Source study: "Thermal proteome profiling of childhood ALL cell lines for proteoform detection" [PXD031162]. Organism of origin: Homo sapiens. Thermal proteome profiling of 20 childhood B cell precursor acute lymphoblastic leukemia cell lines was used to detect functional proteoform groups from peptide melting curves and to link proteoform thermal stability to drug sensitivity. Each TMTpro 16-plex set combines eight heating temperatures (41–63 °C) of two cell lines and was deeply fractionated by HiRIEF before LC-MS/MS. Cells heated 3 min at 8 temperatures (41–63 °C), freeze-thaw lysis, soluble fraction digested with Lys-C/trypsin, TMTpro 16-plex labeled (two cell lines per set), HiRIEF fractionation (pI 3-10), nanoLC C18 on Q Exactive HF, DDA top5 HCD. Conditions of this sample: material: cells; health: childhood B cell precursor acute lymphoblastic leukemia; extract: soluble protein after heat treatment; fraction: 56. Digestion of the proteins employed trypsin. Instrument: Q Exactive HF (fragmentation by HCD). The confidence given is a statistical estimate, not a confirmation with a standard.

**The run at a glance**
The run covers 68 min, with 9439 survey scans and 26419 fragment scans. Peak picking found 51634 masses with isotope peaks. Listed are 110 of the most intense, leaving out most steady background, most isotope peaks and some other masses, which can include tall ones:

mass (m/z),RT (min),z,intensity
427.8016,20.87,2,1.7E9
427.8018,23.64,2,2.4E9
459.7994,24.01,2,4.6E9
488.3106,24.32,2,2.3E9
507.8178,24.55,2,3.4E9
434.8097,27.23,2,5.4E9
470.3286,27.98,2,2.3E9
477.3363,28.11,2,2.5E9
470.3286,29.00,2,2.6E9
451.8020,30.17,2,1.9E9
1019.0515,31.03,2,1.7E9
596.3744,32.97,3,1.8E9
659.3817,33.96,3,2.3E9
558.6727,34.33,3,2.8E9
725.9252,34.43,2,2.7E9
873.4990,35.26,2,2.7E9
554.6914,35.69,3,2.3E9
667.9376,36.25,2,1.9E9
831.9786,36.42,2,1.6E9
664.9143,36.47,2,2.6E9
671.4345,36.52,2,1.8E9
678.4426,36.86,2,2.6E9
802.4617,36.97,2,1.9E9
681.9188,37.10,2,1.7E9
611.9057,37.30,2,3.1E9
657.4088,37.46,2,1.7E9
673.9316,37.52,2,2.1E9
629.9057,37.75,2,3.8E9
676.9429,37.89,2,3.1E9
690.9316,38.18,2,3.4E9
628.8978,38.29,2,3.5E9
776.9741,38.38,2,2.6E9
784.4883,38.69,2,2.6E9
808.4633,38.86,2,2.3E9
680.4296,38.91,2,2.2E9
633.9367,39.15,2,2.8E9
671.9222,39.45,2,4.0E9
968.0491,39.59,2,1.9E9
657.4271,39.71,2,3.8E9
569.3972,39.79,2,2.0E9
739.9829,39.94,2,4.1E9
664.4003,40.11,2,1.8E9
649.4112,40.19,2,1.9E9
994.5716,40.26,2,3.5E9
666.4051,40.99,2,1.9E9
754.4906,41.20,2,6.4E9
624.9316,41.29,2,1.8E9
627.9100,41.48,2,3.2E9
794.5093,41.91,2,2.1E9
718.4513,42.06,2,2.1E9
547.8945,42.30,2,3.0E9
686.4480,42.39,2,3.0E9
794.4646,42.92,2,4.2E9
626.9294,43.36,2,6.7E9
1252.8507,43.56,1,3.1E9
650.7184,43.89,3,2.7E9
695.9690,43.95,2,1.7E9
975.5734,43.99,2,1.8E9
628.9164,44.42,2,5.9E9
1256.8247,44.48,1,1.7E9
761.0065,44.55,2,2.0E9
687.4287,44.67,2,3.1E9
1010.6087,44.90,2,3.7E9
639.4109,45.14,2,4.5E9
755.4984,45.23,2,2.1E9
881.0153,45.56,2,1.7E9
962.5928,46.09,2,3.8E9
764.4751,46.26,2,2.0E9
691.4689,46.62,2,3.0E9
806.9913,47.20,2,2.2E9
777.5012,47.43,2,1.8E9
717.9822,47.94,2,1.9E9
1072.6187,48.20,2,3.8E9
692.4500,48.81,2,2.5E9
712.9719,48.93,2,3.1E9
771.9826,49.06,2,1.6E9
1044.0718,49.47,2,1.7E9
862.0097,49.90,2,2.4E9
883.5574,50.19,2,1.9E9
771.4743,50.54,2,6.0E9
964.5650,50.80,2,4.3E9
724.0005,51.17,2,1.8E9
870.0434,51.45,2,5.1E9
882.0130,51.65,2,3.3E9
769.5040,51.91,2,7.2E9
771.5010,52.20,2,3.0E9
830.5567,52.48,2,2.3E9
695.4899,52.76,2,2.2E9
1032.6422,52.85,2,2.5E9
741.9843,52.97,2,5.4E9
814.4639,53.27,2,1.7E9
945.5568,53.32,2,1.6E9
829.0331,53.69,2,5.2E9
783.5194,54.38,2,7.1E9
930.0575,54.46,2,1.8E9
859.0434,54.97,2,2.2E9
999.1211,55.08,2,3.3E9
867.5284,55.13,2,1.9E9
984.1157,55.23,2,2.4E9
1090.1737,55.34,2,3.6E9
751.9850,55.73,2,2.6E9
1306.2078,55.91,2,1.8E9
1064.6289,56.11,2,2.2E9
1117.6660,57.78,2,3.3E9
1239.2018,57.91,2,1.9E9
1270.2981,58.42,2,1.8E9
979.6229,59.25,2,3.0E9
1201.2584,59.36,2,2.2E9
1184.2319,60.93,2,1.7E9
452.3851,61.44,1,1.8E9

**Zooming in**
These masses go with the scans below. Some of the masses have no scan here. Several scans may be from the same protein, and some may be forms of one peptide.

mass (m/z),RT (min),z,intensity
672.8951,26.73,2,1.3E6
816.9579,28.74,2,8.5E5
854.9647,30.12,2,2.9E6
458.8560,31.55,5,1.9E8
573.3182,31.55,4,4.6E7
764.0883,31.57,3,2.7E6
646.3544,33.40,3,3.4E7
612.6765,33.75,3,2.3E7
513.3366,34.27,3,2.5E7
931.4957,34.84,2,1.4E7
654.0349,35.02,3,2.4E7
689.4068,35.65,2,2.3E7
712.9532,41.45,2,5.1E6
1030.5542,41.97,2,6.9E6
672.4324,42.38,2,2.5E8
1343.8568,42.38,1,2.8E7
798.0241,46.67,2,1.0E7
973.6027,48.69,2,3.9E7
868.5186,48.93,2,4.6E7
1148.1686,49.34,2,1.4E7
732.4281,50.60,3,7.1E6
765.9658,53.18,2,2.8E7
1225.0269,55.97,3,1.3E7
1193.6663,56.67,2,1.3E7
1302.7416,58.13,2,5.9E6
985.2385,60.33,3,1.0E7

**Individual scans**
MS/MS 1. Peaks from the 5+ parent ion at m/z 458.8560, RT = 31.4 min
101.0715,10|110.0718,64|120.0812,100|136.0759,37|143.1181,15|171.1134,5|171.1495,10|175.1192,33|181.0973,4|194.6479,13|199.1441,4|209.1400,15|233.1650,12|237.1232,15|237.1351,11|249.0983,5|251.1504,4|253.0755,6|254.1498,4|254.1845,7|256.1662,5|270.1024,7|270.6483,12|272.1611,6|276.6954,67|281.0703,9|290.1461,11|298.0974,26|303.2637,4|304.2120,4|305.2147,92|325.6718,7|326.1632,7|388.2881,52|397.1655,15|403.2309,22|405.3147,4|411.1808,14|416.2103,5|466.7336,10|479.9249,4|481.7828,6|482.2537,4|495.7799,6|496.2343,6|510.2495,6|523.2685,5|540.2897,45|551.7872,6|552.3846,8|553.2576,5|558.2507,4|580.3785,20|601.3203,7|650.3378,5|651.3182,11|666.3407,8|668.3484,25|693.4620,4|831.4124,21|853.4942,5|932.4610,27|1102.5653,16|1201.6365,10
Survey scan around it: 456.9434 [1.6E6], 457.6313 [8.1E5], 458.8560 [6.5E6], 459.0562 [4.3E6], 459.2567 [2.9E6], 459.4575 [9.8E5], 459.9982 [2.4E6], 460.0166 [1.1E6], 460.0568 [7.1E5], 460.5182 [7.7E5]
Fragment ions:
y1 175.12
y2 290.15
y3 403.23
y4 540.29
y4²⁺ 270.65
y5 668.35
y6 831.41
y6²⁺ 416.21
y7 932.46
y7²⁺ 466.73
y9 1102.57
y9²⁺ 551.79
y10 1201.64
y10²⁺ 601.32
y12³⁺ 479.92
b2 580.38
b3 693.46
b4 853.49
b5²⁺ 495.78
y5-H2O 650.34
y5-NH3 651.32
y5-H2O²⁺ 325.67
y5-NH3²⁺ 326.16
a1 405.31
a2 552.38
internal GI-CO 143.12
internal GI 171.11
internal VV-CO 171.15
internal VV 199.14
internal HV-CO 209.14
internal HV 237.14
internal HI 251.15
internal GIT-H2O 254.15
internal VVG 256.17
internal C[Carbamidomethyl]H-CO 270.10
internal GIT 272.16
internal C[Carbamidomethyl]H 298.10
internal C[Carbamidomethyl]HV 397.17
internal IC[Carbamidomethyl]H 411.18
internal C[Carbamidomethyl]HVV 496.23
internal IC[Carbamidomethyl]HV 510.25
internal FIC[Carbamidomethyl]H 558.25
imm. Q 101.07
imm. H 110.07
imm. F 120.08
imm. Y 136.08
intact tag 305.21
Putative IDs: {"K[TMTpro]FIC[Carbamidomethyl]HVVGITYQHIDR": 0.98}
Protein: Eukaryotic translation initiation factor 3 subunit K (EIF3K, Q9UBQ5)

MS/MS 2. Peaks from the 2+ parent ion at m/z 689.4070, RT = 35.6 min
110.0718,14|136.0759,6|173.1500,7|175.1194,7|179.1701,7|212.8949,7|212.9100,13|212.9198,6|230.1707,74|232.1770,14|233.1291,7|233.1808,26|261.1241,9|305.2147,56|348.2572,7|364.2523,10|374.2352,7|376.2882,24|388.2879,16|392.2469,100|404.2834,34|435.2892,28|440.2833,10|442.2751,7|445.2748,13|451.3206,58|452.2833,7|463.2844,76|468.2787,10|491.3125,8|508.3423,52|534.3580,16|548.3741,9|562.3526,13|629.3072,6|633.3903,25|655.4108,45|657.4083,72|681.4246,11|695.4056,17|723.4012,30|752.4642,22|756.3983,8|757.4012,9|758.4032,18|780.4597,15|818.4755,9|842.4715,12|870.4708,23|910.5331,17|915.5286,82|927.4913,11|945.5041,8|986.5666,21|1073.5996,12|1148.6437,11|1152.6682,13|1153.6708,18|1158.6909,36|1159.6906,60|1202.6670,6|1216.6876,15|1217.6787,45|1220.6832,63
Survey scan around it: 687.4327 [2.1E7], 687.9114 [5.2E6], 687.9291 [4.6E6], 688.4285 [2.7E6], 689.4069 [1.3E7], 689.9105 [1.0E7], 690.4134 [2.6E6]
Fragment ions:
y1 451.32
y2 508.34
y3 655.41
y4 818.48
y5 915.53
y6 986.57
b1 392.25
b2 463.28
b4 723.40
b5 870.47
b6 927.49
y2-NH3 491.31
b2-H2O 445.27
a1 364.25
a2 435.29
a4 695.41
a5 842.47
imm. Y 136.08
intact tag 305.21
Putative IDs: {"[TMTpro]-SAPYFGK[TMTpro]": 0.99}
Protein: NADH dehydrogenase [ubiquinone] 1 alpha subcomplex assembly factor 2 (NDUFAF2, Q8N183)

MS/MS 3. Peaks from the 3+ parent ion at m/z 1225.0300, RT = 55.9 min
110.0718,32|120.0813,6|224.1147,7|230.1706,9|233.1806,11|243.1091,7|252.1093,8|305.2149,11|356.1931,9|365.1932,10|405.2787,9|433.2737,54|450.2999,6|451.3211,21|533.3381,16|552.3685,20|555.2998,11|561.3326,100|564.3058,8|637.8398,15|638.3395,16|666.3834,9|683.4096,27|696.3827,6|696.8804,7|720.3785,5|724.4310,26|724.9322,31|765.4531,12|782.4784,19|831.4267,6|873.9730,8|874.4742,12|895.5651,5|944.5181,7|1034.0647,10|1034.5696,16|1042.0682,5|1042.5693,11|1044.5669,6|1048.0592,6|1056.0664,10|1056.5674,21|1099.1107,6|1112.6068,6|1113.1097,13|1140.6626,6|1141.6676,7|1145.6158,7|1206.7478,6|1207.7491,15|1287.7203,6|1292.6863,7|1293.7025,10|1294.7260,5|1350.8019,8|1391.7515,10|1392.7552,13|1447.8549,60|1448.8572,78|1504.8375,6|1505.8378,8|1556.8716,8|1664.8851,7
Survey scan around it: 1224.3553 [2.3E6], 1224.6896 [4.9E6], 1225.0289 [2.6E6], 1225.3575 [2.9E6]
Fragment ions:
y1 451.32
y2 552.37
y3 683.41
y4 782.48
y5 895.57
y8 1140.66
y10 1350.80
y11 1447.85
y11²⁺ 724.43
b1 433.27
b2 561.33
b7 1044.57
b8 1145.62
b9 1292.69
b10 1391.75
b11 1504.84
b16²⁺ 1056.07
b17²⁺ 1112.61
b21²⁺ 1294.73
y3-NH3 666.38
y4-NH3 765.45
a1 405.28
a2 533.34
internal NH-CO 224.11
internal NQ 243.11
internal NH 252.11
internal LNQ 356.19
internal INH 365.19
imm. H 110.07
imm. F 120.08
intact tag 305.21
y11²⁺ iso1 724.93
b16²⁺ iso1 1056.57
b17²⁺ iso1 1113.11
y8 iso1 1141.67
b10 iso1 1392.76
y11 iso1 1448.86
b11 iso1 1505.84
Putative IDs: {"[TMTpro]-QQPPSTTTFVLNQINHLPPLGSTIVMTK[TMTpro] as its M+2 isotope": 0.98}
Protein: Protein strawberry notch homolog 1 (SBNO1, A3KN83)

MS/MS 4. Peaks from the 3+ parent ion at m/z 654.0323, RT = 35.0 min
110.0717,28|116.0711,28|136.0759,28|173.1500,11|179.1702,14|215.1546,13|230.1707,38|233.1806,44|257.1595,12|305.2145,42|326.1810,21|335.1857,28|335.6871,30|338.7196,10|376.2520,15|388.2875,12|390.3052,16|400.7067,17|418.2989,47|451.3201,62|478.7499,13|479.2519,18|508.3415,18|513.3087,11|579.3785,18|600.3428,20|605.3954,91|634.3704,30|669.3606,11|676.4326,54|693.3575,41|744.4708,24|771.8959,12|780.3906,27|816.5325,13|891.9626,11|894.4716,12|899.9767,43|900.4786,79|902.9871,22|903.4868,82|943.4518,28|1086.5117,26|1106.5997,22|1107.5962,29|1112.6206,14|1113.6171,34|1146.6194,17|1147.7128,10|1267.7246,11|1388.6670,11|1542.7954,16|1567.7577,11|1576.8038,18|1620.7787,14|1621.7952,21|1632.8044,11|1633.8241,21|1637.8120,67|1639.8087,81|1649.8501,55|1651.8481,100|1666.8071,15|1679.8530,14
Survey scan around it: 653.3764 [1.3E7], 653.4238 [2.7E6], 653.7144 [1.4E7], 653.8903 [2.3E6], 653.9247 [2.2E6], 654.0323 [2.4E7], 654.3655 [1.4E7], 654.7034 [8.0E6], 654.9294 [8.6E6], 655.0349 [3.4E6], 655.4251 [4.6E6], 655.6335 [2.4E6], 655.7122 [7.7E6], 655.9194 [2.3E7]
Fragment ions:
y1 451.32
y2 508.34
y3 605.40
y8 1267.72
y8²⁺ 634.37
y10 1542.80
y10²⁺ 771.90
b1 418.30
b3 693.36
b4 780.39
b5 943.45
b6 1086.51
y4-NH3 744.47
a1 390.31
imm. Y 136.08
intact tag 305.21
Putative IDs: {"[TMTpro]-LC[Carbamidomethyl]DSYE[Methyl]IRPGK[TMTpro]": 0.90}
Protein: Heterogeneous nuclear ribonucleoprotein R (HNRNPR, O43390)

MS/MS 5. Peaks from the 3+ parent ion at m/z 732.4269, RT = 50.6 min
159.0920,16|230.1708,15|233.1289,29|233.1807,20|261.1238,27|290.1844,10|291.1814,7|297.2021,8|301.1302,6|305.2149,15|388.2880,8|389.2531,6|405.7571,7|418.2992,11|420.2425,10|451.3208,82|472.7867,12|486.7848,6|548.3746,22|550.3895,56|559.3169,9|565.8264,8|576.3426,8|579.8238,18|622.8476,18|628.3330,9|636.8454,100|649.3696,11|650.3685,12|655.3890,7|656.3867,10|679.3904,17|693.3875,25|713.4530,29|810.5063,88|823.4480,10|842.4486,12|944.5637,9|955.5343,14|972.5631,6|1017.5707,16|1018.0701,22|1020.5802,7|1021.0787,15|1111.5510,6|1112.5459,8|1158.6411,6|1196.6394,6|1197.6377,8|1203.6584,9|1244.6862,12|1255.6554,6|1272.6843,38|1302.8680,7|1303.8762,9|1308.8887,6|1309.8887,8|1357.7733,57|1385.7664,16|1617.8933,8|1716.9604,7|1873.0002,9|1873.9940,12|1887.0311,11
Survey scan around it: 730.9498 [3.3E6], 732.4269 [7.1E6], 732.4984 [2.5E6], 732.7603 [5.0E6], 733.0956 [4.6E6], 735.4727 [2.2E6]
Fragment ions:
y1 451.32
y2 550.39
y3 713.45
y4 810.51
y4²⁺ 405.76
b1 420.24
b2 576.34
b5 972.56
b5²⁺ 486.78
b6 1158.64
b6²⁺ 579.82
b7 1272.68
b7²⁺ 636.85
b8 1385.77
b8²⁺ 693.39
b10²⁺ 823.45
b2-NH3 559.32
b3-H2O 655.39
b4-NH3 842.45
b5-NH3 955.53
b7-NH3 1255.66
b7-NH3²⁺ 628.33
a5 944.56
a7 1244.69
a8 1357.77
internal PY-CO 233.13
internal PY 261.12
internal WN 301.13
imm. W 159.09
intact tag 305.21
Putative IDs: {"[TMTpro]-DRPWIWNIPYVK[TMTpro]": 0.99}
Protein: Tyrosyl-DNA phosphodiesterase 1 (TDP1, Q9NUW8)

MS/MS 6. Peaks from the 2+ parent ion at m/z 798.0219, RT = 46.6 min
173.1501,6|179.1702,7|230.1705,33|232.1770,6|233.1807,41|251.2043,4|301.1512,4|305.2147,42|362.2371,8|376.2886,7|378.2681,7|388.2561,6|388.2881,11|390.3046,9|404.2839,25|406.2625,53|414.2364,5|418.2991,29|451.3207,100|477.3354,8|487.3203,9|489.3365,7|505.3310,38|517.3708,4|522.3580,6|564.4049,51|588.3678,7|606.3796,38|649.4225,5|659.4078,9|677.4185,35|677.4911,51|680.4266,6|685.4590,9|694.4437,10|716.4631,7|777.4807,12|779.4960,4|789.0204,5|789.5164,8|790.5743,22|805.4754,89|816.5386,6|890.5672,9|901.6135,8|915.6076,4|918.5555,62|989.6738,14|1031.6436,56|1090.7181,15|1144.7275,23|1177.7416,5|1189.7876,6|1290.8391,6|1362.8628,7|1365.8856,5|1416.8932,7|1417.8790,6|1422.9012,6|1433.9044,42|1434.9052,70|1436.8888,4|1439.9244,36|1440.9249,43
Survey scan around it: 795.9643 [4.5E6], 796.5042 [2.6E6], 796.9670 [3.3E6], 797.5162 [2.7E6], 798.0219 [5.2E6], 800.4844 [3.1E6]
Fragment ions:
y1 451.32
y2 564.40
y3 677.49
y4 790.57
y6 989.67
y7 1090.72
y8 1189.79
b1 406.26
b2 505.33
b3 606.38
b4 677.42
b5 805.48
b6 918.56
b7 1031.64
b8 1144.73
y5-NH3 901.61
b2-H2O 487.32
b3-H2O 588.37
b4-H2O 659.41
a1 378.27
a2 477.34
a4 649.42
a5 777.48
a6 890.57
prec-H2O²⁺ 789.02
prec-NH3²⁺ 789.52
internal TAQ 301.15
internal TAQI 414.24
intact tag 305.21
Putative IDs: {"[TMTpro]-TVTAQILLK[TMTpro]": 0.99}
Protein: Eukaryotic translation initiation factor 3 subunit K (EIF3K, Q9UBQ5)

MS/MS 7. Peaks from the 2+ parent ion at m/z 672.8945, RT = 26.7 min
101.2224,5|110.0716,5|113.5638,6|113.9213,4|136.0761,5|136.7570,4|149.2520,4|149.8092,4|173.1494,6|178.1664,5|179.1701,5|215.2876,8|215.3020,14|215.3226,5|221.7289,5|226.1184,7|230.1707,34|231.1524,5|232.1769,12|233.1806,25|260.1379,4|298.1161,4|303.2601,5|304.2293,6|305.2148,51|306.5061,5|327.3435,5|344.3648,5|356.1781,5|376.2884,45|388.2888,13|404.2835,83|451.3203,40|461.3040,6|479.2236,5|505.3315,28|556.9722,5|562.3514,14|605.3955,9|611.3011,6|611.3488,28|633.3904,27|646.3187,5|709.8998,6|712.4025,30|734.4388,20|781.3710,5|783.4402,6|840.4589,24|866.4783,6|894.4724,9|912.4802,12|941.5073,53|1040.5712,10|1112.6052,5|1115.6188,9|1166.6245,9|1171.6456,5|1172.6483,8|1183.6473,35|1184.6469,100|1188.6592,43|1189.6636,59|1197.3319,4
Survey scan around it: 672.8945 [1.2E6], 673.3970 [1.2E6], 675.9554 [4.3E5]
Fragment ions:
y1 451.32
y2 611.35
y3 712.40
y4 783.44
y5 840.46
y6 941.51
b1 404.28
b2 505.33
b3 562.35
b4 633.39
b5 734.44
b6 894.47
a1 376.29
a4 605.40
a6 866.48
intact tag 305.21
Putative IDs: {"[TMTpro]-VTGATC[Carbamidomethyl]K[TMTpro]": 0.99}
Protein: Triosephosphate isomerase (TPI1, P60174)

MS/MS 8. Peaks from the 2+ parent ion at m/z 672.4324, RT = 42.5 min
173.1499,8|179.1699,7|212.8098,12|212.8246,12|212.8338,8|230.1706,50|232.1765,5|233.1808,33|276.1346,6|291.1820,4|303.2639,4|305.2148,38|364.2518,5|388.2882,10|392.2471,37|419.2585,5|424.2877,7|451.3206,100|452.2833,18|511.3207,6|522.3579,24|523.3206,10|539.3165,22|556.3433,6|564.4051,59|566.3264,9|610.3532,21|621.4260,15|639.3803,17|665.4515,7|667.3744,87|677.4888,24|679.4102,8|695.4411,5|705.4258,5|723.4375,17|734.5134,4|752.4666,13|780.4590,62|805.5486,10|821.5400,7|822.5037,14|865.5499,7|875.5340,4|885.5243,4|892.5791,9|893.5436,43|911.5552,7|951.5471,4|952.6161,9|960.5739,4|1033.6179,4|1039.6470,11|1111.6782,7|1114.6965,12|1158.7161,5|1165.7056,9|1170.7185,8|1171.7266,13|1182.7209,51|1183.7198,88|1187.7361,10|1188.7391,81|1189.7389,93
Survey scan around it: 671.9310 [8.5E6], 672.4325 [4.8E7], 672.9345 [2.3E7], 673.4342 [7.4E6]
Fragment ions:
y1 451.32
y2 522.36
y3 621.43
y4 734.51
y5 821.54
y6 892.58
b1 452.28
b2 523.32
b3 610.35
b4 723.44
b5 822.50
b6 893.54
b4-H2O 705.43
b6-H2O 875.53
a1 424.29
a4 695.44
a6 865.55
intact tag 305.21
Putative IDs: {"[TMTpro]-FASIVAK[TMTpro]": 0.99}
Protein: Protein strawberry notch homolog 1 (SBNO1, A3KN83) (or a close relative)

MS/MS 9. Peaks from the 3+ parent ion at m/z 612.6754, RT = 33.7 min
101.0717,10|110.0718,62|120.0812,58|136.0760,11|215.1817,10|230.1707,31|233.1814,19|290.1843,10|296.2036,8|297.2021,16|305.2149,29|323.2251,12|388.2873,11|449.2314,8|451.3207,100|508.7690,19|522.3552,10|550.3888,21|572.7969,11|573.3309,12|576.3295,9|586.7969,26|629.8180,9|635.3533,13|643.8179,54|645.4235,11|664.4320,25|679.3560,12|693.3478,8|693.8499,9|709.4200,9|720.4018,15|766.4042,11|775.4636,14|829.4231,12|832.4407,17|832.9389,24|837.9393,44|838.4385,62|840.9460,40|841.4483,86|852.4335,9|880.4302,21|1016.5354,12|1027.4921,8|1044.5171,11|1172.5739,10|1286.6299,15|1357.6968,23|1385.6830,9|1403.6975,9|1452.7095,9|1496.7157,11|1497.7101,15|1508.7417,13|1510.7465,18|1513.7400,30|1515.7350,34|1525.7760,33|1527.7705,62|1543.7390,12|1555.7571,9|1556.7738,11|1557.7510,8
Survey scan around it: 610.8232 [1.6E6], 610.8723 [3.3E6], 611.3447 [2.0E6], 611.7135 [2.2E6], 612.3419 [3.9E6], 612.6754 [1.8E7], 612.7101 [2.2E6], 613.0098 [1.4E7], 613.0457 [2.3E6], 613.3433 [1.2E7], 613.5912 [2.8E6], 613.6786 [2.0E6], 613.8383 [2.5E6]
Fragment ions:
y1 451.32
y2 550.39
y3 664.43
b4²⁺ 449.23
b5 1044.52
b6²⁺ 586.80
b7 1286.63
b7²⁺ 643.82
b8²⁺ 693.35
y4-NH3 775.46
y8-H2O 1357.70
b2-NH3 573.33
b3-NH3 720.40
b4-NH3 880.43
b5-NH3 1027.49
a5 1016.54
imm. Q 101.07
imm. F 120.08
intact tag 305.21
b8²⁺ iso1 693.85
Putative IDs: {"[TMTpro]-REFC[Carbamidomethyl]FQNVK[TMTpro]": 0.99}
Protein: Type II inositol 1,4,5-trisphosphate 5-phosphatase (INPP5B, P32019)

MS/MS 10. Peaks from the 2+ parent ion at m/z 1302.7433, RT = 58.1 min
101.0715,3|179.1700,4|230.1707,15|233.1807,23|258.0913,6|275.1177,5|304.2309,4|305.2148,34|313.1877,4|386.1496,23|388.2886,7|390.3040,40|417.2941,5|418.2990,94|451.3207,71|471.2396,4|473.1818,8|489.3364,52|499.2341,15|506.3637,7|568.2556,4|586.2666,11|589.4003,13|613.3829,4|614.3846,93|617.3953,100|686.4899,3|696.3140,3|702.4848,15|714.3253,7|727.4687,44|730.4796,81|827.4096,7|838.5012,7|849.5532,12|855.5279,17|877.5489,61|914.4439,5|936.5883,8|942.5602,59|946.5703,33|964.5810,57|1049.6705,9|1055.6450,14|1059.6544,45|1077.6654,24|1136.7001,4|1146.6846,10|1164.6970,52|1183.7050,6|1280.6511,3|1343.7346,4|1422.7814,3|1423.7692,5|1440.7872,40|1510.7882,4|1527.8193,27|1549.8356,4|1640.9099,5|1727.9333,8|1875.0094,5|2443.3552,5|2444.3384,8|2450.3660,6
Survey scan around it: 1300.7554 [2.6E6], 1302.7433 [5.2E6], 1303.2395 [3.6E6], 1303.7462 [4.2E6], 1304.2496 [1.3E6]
Fragment ions:
y1 451.32
y2 614.38
y3 727.47
y4 855.53
y5 942.56
y6 1055.65
y7 1183.71
y8 1343.73
y9 1440.79
y10 1527.82
y11 1640.91
y12 1727.93
y13 1875.01
b1 418.30
b2 489.34
b3 617.40
b4 730.48
b5 877.55
b6 964.58
b7 1077.67
b8 1164.70
b11 1549.84
y4-NH3 838.50
y9-H2O 1422.78
y9-NH3 1423.77
y10-NH3 1510.79
b6-H2O 946.57
b7-H2O 1059.65
b8-H2O 1146.68
a1 390.30
a3 589.40
a4 702.48
a5 849.55
a6 936.59
a7 1049.67
a8 1136.70
internal PC[Carbamidomethyl] 258.09
internal AQL 313.19
internal PC[Carbamidomethyl]Q 386.15
internal SPC[Carbamidomethyl]Q 473.18
internal PC[Carbamidomethyl]QI 499.23
internal PC[Carbamidomethyl]QIS 586.27
internal PC[Carbamidomethyl]QISQ 714.33
imm. Q 101.07
intact tag 305.21
Putative IDs: {"[TMTpro]-IAQLFSISPC[Carbamidomethyl]QISQIYK[TMTpro]": 0.99}
Protein: Alpha-globin transcription factor CP2 (TFCP2, Q12800)

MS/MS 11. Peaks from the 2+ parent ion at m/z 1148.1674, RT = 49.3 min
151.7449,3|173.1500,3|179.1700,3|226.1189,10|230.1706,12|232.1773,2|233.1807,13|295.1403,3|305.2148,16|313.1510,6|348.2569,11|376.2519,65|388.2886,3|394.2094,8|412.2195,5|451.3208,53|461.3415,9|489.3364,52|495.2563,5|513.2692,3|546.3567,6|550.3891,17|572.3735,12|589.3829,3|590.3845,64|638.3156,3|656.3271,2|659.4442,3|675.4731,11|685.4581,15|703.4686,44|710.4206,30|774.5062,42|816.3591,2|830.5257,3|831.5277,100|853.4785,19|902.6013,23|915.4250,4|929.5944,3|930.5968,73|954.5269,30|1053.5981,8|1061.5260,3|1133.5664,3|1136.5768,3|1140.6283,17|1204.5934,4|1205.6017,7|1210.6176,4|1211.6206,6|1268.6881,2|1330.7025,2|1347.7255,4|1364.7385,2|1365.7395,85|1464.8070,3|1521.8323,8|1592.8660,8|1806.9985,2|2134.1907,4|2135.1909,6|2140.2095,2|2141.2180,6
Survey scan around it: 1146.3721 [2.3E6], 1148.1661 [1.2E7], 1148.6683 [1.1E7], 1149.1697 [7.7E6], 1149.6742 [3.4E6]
Fragment ions:
y1 451.32
y2 550.39
y3 710.42
y4 853.48
y5 954.53
y6 1053.60
y7 1140.63
y8 1268.69
y9 1365.74
y10 1464.81
y11 1521.83
y12 1592.87
y14 1807.00
b1 376.25
b2 489.34
b3 590.38
b4 703.47
b5 774.51
b6 831.53
b7 930.60
y9-H2O 1347.73
b3-H2O 572.37
b4-H2O 685.46
a1 348.26
a2 461.34
a4 675.47
a7 902.60
internal PQ 226.12
internal PQS-H2O 295.14
internal PQS 313.15
internal VPQS 412.22
internal PQSVT 513.27
internal PQSVTE[Methyl] 656.33
intact tag 305.21
Putative IDs: {"[TMTpro]-AITIAGVPQSVTE[Methyl]C[Carbamidomethyl]VK[TMTpro]": 0.90}
Protein: Poly(rC)-binding protein 1 (PCBP1, Q15365)

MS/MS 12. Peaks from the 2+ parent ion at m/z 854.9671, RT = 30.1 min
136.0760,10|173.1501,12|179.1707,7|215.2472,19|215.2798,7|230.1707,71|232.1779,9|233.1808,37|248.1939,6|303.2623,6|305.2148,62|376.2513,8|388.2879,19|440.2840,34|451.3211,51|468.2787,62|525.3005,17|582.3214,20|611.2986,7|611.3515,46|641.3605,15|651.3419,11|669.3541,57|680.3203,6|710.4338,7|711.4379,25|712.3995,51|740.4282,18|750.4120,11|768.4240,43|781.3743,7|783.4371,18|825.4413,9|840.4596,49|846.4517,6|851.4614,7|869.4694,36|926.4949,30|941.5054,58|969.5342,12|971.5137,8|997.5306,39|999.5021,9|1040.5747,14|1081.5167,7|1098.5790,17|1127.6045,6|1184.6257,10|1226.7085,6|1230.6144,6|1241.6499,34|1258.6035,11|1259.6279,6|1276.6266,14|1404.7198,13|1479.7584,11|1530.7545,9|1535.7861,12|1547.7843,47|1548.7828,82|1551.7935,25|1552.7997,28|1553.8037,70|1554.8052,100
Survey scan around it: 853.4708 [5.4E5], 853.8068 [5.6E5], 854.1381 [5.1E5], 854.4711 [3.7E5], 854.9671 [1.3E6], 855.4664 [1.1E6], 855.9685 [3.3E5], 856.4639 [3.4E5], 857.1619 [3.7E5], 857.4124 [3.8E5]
Compared with scan 7, the neutral mass is about 364.15 Da heavier. Recurring here: that scan's y1, y2, y3, y4, y5 and y6. Shifted by that mass: that scan's b1 to 768.42 (b5 here), b2 to 869.47 (b6 here), b3 to 926.49 (b7 here), b4 to 997.53 (b8 here), b5 to 1098.58 (b9 here).
Fragment ions:
y1 451.32
y2 611.35
y3 712.40
y4 783.44
y5 840.46
y6 941.51
y7 1040.57
y8 1127.60
y9 1184.63
y10 1241.65
b1 468.28
b2 525.30
b3 582.32
b4 669.35
b5 768.42
b6 869.47
b7 926.49
b8 997.53
b9 1098.58
b10 1258.60
b4-H2O 651.34
b5-H2O 750.41
b6-H2O 851.46
a1 440.28
a4 641.36
a5 740.43
a8 969.53
a10 1230.61
prec-NH3²⁺ 846.45
imm. Y 136.08
intact tag 305.21
Putative IDs: {"[TMTpro]-YGGSVTGATC[Carbamidomethyl]K[TMTpro]": 0.99}
Protein: Triosephosphate isomerase (TPI1, P60174)

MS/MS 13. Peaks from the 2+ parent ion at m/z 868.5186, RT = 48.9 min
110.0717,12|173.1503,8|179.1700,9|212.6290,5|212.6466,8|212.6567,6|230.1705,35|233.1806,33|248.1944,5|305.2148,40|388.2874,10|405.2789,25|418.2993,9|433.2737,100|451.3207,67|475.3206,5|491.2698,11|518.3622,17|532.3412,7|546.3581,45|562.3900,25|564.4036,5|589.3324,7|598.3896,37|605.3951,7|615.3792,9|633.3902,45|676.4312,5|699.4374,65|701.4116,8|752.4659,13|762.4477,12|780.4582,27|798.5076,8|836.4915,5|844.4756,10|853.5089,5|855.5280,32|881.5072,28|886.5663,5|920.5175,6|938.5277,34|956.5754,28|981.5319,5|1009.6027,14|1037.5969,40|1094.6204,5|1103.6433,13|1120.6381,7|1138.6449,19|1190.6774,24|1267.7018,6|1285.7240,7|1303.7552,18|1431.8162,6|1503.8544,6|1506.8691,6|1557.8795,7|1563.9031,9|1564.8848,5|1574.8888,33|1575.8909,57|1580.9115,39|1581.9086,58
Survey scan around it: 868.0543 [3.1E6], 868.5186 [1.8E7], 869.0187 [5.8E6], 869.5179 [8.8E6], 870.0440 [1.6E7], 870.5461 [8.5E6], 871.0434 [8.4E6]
Fragment ions:
y1 451.32
y2 598.39
y3 699.44
y4 798.51
y5 855.53
y6 956.58
y7 1103.64
y8 1190.68
y9 1303.76
b1 433.27
b2 546.36
b3 633.39
b4 780.46
b5 881.51
b6 938.53
b7 1037.60
b8 1138.64
b9 1285.72
b3-H2O 615.38
b4-H2O 762.45
b6-H2O 920.52
b8-H2O 1120.64
b9-H2O 1267.70
a1 405.28
a2 518.36
a3 605.40
a4 752.47
a5 853.51
a7 1009.60
intact tag 305.21
Putative IDs: {"[TMTpro]-QLSFTGVTFK[TMTpro]": 0.99}
Protein: Protein strawberry notch homolog 1 (SBNO1, A3KN83)

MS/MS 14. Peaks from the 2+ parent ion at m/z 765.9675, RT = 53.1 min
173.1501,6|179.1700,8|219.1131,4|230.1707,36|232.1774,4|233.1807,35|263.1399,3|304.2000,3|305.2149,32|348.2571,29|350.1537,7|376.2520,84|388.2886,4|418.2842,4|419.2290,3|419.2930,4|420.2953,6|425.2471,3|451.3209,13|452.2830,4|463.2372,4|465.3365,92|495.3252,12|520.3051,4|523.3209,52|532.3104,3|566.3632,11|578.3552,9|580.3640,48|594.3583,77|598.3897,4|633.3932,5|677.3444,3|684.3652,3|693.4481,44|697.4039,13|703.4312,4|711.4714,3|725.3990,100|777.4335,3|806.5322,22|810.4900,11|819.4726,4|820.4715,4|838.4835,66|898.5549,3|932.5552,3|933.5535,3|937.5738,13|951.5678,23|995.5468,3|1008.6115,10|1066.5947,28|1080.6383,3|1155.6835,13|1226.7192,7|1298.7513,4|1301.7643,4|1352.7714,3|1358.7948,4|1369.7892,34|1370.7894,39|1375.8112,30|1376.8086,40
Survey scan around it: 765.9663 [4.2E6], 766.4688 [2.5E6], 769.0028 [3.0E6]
Fragment ions: nothing assigned
Putative IDs: unknown

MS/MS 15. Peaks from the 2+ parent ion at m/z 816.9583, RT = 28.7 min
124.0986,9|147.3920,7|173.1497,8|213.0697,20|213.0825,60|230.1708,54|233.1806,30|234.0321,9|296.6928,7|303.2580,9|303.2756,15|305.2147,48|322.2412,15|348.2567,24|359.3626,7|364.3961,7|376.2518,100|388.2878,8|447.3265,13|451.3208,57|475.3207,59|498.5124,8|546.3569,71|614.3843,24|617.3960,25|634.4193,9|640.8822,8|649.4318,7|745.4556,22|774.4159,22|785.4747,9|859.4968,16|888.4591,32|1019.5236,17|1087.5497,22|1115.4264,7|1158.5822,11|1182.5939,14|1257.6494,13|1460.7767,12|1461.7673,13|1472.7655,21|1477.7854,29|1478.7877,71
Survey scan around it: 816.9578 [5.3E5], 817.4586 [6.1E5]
Fragment ions:
y1 451.32
y2 614.38
y3 774.42
y4 888.46
y6 1087.55
y7 1158.58
y8 1257.65
b1 376.25
b2 475.32
b3 546.36
b4 617.40
b5 745.46
b6 859.50
b7 1019.52
b8 1182.59
a1 348.26
a2 447.33
intact tag 305.21
Putative IDs: {"[TMTpro]-AVAAQNC[Carbamidomethyl]YK[TMTpro]": 0.99}
Protein: Triosephosphate isomerase (TPI1, P60174)

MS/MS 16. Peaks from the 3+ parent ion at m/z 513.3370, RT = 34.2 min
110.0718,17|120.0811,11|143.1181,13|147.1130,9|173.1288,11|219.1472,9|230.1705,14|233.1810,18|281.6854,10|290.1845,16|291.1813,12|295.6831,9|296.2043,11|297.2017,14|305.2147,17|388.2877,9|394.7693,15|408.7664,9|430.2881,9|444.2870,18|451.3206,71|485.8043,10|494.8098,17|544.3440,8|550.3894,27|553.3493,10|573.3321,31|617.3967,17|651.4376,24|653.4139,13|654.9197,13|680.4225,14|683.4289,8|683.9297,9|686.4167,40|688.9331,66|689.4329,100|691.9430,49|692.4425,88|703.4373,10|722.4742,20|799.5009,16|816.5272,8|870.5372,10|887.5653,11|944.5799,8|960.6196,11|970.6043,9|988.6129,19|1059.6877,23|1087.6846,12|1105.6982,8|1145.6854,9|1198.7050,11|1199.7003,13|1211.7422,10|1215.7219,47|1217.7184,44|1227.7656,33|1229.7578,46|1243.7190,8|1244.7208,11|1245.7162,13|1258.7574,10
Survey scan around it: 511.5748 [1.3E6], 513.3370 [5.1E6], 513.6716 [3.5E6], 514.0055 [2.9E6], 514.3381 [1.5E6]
Fragment ions:
y1 451.32
y2 550.39
y3 651.44
y4 722.47
b2²⁺ 295.68
b3 703.44
b4 816.53
b4²⁺ 408.77
b5 887.57
b5²⁺ 444.29
b6 988.61
b6²⁺ 494.81
b7 1087.68
b7²⁺ 544.34
b2-NH3 573.33
b3-NH3 686.42
b4-NH3 799.50
b5-NH3 870.54
b6-H2O 970.60
b6-H2O²⁺ 485.80
a6 960.62
a7 1059.69
intact tag 305.21
Putative IDs: {"[TMTpro]-RELLATVK[TMTpro]": 0.99}
Protein: Alanine--tRNA ligase, mitochondrial (AARS2, Q5JTZ9)

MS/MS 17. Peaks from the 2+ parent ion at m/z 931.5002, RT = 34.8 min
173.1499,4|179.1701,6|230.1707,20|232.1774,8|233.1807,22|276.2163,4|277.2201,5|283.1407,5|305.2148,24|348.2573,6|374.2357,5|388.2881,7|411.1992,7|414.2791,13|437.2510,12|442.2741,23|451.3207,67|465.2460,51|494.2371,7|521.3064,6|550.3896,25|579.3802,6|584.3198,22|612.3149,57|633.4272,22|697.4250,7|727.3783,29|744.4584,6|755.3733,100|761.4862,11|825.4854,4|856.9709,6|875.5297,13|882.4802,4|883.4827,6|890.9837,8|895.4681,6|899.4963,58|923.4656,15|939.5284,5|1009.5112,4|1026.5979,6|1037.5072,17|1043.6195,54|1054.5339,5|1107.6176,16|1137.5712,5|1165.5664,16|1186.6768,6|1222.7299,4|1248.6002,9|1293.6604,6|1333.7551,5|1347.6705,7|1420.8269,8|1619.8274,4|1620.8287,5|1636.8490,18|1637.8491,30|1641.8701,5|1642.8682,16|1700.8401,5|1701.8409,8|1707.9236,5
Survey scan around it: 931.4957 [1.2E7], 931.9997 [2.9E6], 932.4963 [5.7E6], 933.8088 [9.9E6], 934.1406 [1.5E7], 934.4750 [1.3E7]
Fragment ions: nothing assigned
Putative IDs: unidentified

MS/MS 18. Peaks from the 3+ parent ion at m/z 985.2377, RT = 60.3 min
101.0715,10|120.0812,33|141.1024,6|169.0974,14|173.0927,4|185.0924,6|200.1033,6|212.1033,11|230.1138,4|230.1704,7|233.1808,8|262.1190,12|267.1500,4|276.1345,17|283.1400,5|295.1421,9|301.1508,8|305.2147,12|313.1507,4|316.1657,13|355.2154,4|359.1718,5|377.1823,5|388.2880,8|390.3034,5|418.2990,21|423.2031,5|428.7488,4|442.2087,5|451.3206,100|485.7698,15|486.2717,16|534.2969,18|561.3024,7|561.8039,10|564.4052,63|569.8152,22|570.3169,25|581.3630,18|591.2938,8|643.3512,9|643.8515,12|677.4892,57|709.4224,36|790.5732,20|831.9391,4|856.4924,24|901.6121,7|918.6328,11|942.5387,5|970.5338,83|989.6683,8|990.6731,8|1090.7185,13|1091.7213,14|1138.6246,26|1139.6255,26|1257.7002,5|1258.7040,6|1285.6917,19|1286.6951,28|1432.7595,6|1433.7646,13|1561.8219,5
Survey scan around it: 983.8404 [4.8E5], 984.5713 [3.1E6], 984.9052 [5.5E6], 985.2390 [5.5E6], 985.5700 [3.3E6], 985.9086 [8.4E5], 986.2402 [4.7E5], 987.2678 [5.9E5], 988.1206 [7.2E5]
Fragment ions:
y1 451.32
y2 564.41
y3 677.49
y4 790.57
y5 918.63
y6 989.67
y7 1090.72
b1 418.30
b2 581.36
b3 709.42
b4 856.49
b5 970.53
b7 1138.62
b8 1285.69
b9 1432.76
y5-NH3 901.61
y19-H2O²⁺ 1258.70
a1 390.30
a5 942.54
a8 1257.70
internal PA-CO 141.10
internal PA 169.10
internal TA 173.09
internal AQ 200.10
internal NP 212.10
internal QT 230.11
internal FN 262.12
internal FF-CO 267.15
internal QF 276.13
internal NPA 283.14
internal FF 295.14
internal TAQ 301.15
internal PAF 316.17
internal FNP 359.17
internal FQT 377.18
internal FFQ 423.20
internal PAFFQ 591.29
imm. Q 101.07
imm. F 120.08
intact tag 305.21
y6 iso1 990.67
y7 iso1 1091.72
b7 iso1 1139.63
b8 iso1 1286.70
b9 iso1 1433.76
Putative IDs: {"[TMTpro]-LYQFNPAFFQTTVTAQILLK[TMTpro] as its M+2 isotope": 0.98}
Protein: Eukaryotic translation initiation factor 3 subunit K (EIF3K, Q9UBQ5)

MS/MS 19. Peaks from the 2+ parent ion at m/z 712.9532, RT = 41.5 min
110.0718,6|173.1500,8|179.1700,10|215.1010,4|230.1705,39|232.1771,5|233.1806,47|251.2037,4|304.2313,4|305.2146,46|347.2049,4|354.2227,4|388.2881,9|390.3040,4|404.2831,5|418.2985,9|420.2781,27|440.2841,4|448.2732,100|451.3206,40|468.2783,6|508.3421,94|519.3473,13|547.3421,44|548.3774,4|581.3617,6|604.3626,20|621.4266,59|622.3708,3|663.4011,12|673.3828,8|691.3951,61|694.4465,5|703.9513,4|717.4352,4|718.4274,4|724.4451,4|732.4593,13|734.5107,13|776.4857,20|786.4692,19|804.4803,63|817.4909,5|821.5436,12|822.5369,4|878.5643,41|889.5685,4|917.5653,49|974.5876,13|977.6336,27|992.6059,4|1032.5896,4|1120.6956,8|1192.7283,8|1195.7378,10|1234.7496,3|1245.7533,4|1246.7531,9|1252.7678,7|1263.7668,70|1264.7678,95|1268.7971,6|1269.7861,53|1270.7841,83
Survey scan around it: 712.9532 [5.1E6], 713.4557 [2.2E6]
Fragment ions:
y1 451.32
y2 508.34
y3 621.43
y4 734.51
y5 821.54
y6 878.56
y7 977.63
b1 448.27
b2 547.34
b3 604.36
b4 691.40
b5 804.48
b6 917.57
b7 974.59
b4-H2O 673.38
b5-H2O 786.47
a1 420.28
a2 519.35
a4 663.40
a5 776.49
a6 889.57
prec-H2O²⁺ 703.95
intact tag 305.21
Putative IDs: {"[TMTpro]-E[Methyl]VGSIIGK[TMTpro]": 0.90}
Protein: Poly(rC)-binding protein 1 (PCBP1, Q15365) (or a close relative)

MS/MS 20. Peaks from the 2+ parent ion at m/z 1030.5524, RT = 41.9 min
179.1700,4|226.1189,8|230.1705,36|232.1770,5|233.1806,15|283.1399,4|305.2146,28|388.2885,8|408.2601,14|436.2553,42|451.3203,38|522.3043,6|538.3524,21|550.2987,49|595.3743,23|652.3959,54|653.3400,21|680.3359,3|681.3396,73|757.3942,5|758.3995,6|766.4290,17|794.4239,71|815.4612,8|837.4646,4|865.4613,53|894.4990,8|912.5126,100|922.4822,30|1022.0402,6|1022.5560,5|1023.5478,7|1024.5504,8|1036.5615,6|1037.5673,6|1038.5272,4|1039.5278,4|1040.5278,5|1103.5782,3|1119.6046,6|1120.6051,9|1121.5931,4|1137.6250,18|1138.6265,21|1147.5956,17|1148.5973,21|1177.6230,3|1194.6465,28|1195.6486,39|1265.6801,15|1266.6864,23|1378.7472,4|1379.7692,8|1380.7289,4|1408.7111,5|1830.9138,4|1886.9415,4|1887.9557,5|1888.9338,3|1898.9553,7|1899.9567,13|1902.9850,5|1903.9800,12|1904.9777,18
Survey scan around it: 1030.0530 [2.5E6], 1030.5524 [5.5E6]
Fragment ions:
y1 451.32
y2 538.35
y3 595.37
y4 652.40
y5 815.46
y6 912.51
y8 1137.63
y9 1194.65
y10 1265.68
b1 436.26
b2 550.30
b3 681.34
b4 794.42
b5 865.46
b6 922.48
b8 1147.60
y6-H2O 894.50
y7-H2O 1022.56
y7-NH3 1023.55
y8-H2O 1119.60
y8-NH3 1120.61
y9-NH3 1177.62
a1 408.26
a2 522.30
a3 653.34
a4 766.43
a5 837.46
internal PQ 226.12
internal GPQ 283.14
intact tag 305.21
y7-NH3 iso1 1024.55
y8 iso1 1138.63
b8 iso1 1148.60
y9 iso1 1195.65
y10 iso1 1266.69
Putative IDs: {"[TMTpro]-MNMLAGPQPYGGSK[TMTpro] as its M+1 isotope": 0.90}
Protein: 182 kDa tankyrase-1-binding protein (TNKS1BP1, Q9C0C2)

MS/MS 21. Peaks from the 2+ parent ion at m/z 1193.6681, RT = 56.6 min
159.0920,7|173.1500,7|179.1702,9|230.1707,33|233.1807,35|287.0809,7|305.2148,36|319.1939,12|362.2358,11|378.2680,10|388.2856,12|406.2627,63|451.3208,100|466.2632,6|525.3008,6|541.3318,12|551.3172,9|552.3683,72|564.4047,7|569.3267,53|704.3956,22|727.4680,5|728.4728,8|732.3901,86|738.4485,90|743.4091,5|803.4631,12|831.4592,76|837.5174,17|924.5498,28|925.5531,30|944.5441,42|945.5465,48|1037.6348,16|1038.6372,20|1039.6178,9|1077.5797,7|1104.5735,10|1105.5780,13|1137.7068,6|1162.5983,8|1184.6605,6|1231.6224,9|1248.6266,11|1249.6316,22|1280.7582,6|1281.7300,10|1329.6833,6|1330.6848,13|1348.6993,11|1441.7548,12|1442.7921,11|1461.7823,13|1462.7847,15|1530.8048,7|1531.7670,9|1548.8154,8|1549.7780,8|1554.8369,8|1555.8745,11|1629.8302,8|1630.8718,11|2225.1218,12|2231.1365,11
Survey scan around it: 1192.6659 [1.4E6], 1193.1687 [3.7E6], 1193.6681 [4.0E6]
Fragment ions:
y1 451.32
y2 552.37
y3 738.45
y4 837.52
y5 924.55
y6 1037.63
y9 1280.76
b1 406.26
b2 569.33
b3 732.39
b4 831.46
b5 944.54
b6 1104.57
b8 1248.63
b2-H2O 551.32
b9-H2O 1329.68
a1 378.27
a2 541.33
a3 704.40
a4 803.46
imm. W 159.09
intact tag 305.21
y5 iso1 925.55
b5 iso1 945.55
y6 iso1 1038.64
b6 iso1 1105.58
b8 iso1 1249.63
b9-H2O iso1 1330.68
Putative IDs: {"[TMTpro]-TYYVLC[Carbamidomethyl]GSVLSVWTK[TMTpro] as its M+2 isotope": 0.99}
Protein: Protein strawberry notch homolog 1 (SBNO1, A3KN83)

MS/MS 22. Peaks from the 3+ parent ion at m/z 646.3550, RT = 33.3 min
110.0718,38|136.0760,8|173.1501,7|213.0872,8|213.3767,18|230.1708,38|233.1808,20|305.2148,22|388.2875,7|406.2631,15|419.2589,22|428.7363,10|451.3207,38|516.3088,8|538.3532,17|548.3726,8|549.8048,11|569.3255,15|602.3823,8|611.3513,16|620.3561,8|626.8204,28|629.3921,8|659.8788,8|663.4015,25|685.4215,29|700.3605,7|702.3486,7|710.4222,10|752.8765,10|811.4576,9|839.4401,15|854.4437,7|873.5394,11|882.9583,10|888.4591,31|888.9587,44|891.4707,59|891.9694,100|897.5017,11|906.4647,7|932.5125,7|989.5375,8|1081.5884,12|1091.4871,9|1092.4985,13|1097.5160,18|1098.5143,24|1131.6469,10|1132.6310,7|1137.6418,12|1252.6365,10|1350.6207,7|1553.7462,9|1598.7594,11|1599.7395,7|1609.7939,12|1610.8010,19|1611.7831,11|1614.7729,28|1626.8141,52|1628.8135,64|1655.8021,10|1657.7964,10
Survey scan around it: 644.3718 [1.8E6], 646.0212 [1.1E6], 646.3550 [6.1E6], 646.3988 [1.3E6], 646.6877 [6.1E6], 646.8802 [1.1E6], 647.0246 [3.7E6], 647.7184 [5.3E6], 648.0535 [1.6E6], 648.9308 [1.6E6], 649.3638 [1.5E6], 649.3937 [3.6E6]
Fragment ions:
y1 451.32
y2 538.35
y3 685.42
y5 897.50
y7 1081.59
b1 406.26
b2 569.33
b3 700.36
b4²⁺ 428.74
b8 1252.64
b8²⁺ 626.82
b4-NH3 839.44
imm. Y 136.08
intact tag 305.21
Putative IDs: {"[TMTpro]-TYMRPSPDFSK[TMTpro]": 0.99}
Protein: Tyrosyl-DNA phosphodiesterase 1 (TDP1, Q9NUW8)

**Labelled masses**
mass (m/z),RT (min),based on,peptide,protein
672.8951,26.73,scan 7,[TMTpro]-VTGATC[Carbamidomethyl]K[TMTpro],TPI1
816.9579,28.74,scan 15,[TMTpro]-AVAAQNC[Carbamidomethyl]YK[TMTpro],TPI1
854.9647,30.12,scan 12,[TMTpro]-YGGSVTGATC[Carbamidomethyl]K[TMTpro],TPI1
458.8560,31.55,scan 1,K[TMTpro]FIC[Carbamidomethyl]HVVGITYQHIDR,EIF3K
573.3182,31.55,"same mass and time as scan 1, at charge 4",K[TMTpro]FIC[Carbamidomethyl]HVVGITYQHIDR,EIF3K
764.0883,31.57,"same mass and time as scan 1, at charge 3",K[TMTpro]FIC[Carbamidomethyl]HVVGITYQHIDR,EIF3K
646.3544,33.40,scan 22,[TMTpro]-TYMRPSPDFSK[TMTpro],TDP1
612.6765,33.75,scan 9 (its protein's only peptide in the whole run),[TMTpro]-REFC[Carbamidomethyl]FQNVK[TMTpro],INPP5B (rests on one peptide)
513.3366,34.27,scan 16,[TMTpro]-RELLATVK[TMTpro],AARS2
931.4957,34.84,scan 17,unassigned,-
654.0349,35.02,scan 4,[TMTpro]-LC[Carbamidomethyl]DSYE[Methyl]IRPGK[TMTpro],HNRNPR
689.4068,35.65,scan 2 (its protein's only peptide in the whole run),[TMTpro]-SAPYFGK[TMTpro],NDUFAF2 (rests on one peptide)
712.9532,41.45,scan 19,[TMTpro]-E[Methyl]VGSIIGK[TMTpro],PCBP1 (or a close relative)
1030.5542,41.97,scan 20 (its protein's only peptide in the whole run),[TMTpro]-MNMLAGPQPYGGSK[TMTpro] as its M+1 isotope,TNKS1BP1 (rests on one peptide)
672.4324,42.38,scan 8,[TMTpro]-FASIVAK[TMTpro],SBNO1 (or a close relative)
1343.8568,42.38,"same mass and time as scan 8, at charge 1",[TMTpro]-FASIVAK[TMTpro],SBNO1 (or a close relative)
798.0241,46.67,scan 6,[TMTpro]-TVTAQILLK[TMTpro],EIF3K
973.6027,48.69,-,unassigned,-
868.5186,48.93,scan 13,[TMTpro]-QLSFTGVTFK[TMTpro],SBNO1
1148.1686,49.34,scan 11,[TMTpro]-AITIAGVPQSVTE[Methyl]C[Carbamidomethyl]VK[TMTpro],PCBP1
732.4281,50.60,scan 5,[TMTpro]-DRPWIWNIPYVK[TMTpro],TDP1
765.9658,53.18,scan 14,unassigned,-
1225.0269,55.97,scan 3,[TMTpro]-QQPPSTTTFVLNQINHLPPLGSTIVMTK[TMTpro] as its M+2 isotope,SBNO1
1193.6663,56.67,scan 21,[TMTpro]-TYYVLC[Carbamidomethyl]GSVLSVWTK[TMTpro] as its M+2 isotope,SBNO1
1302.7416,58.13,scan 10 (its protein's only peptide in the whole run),[TMTpro]-IAQLFSISPC[Carbamidomethyl]QISQIYK[TMTpro],TFCP2 (rests on one peptide)
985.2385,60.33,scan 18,[TMTpro]-LYQFNPAFFQTTVTAQILLK[TMTpro] as its M+2 isotope,EIF3K

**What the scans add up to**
- Scans 1, 6 and 18: 3 peptides of Eukaryotic translation initiation factor 3 subunit K (EIF3K, Q9UBQ5). These scans cover residues 53-72 and 140-155 of its 218 residues.
- Scans 3, 8, 13 and 21: 4 peptides of Protein strawberry notch homolog 1 (SBNO1, A3KN83). These scans cover residues 80-107, 535-544, 1005-1011 and 1303-1317 of its 1393 residues. 1 of the peptides could also come from a close relative.
- Scans 5 and 22: 2 peptides of Tyrosyl-DNA phosphodiesterase 1 (TDP1, Q9NUW8). These scans cover residues 496-506 and 585-596 of its 608 residues.
- Scans 7, 12 and 15: 3 peptides of Triosephosphate isomerase (TPI1, P60174). These scans cover residues 61-69 and 209-219 of its 249 residues.
- Scans 11 and 19: 2 peptides of Poly(rC)-binding protein 1 (PCBP1, Q15365). These scans cover residues 24-31 and 145-160 of its 356 residues. 1 of the peptides could also come from a close relative.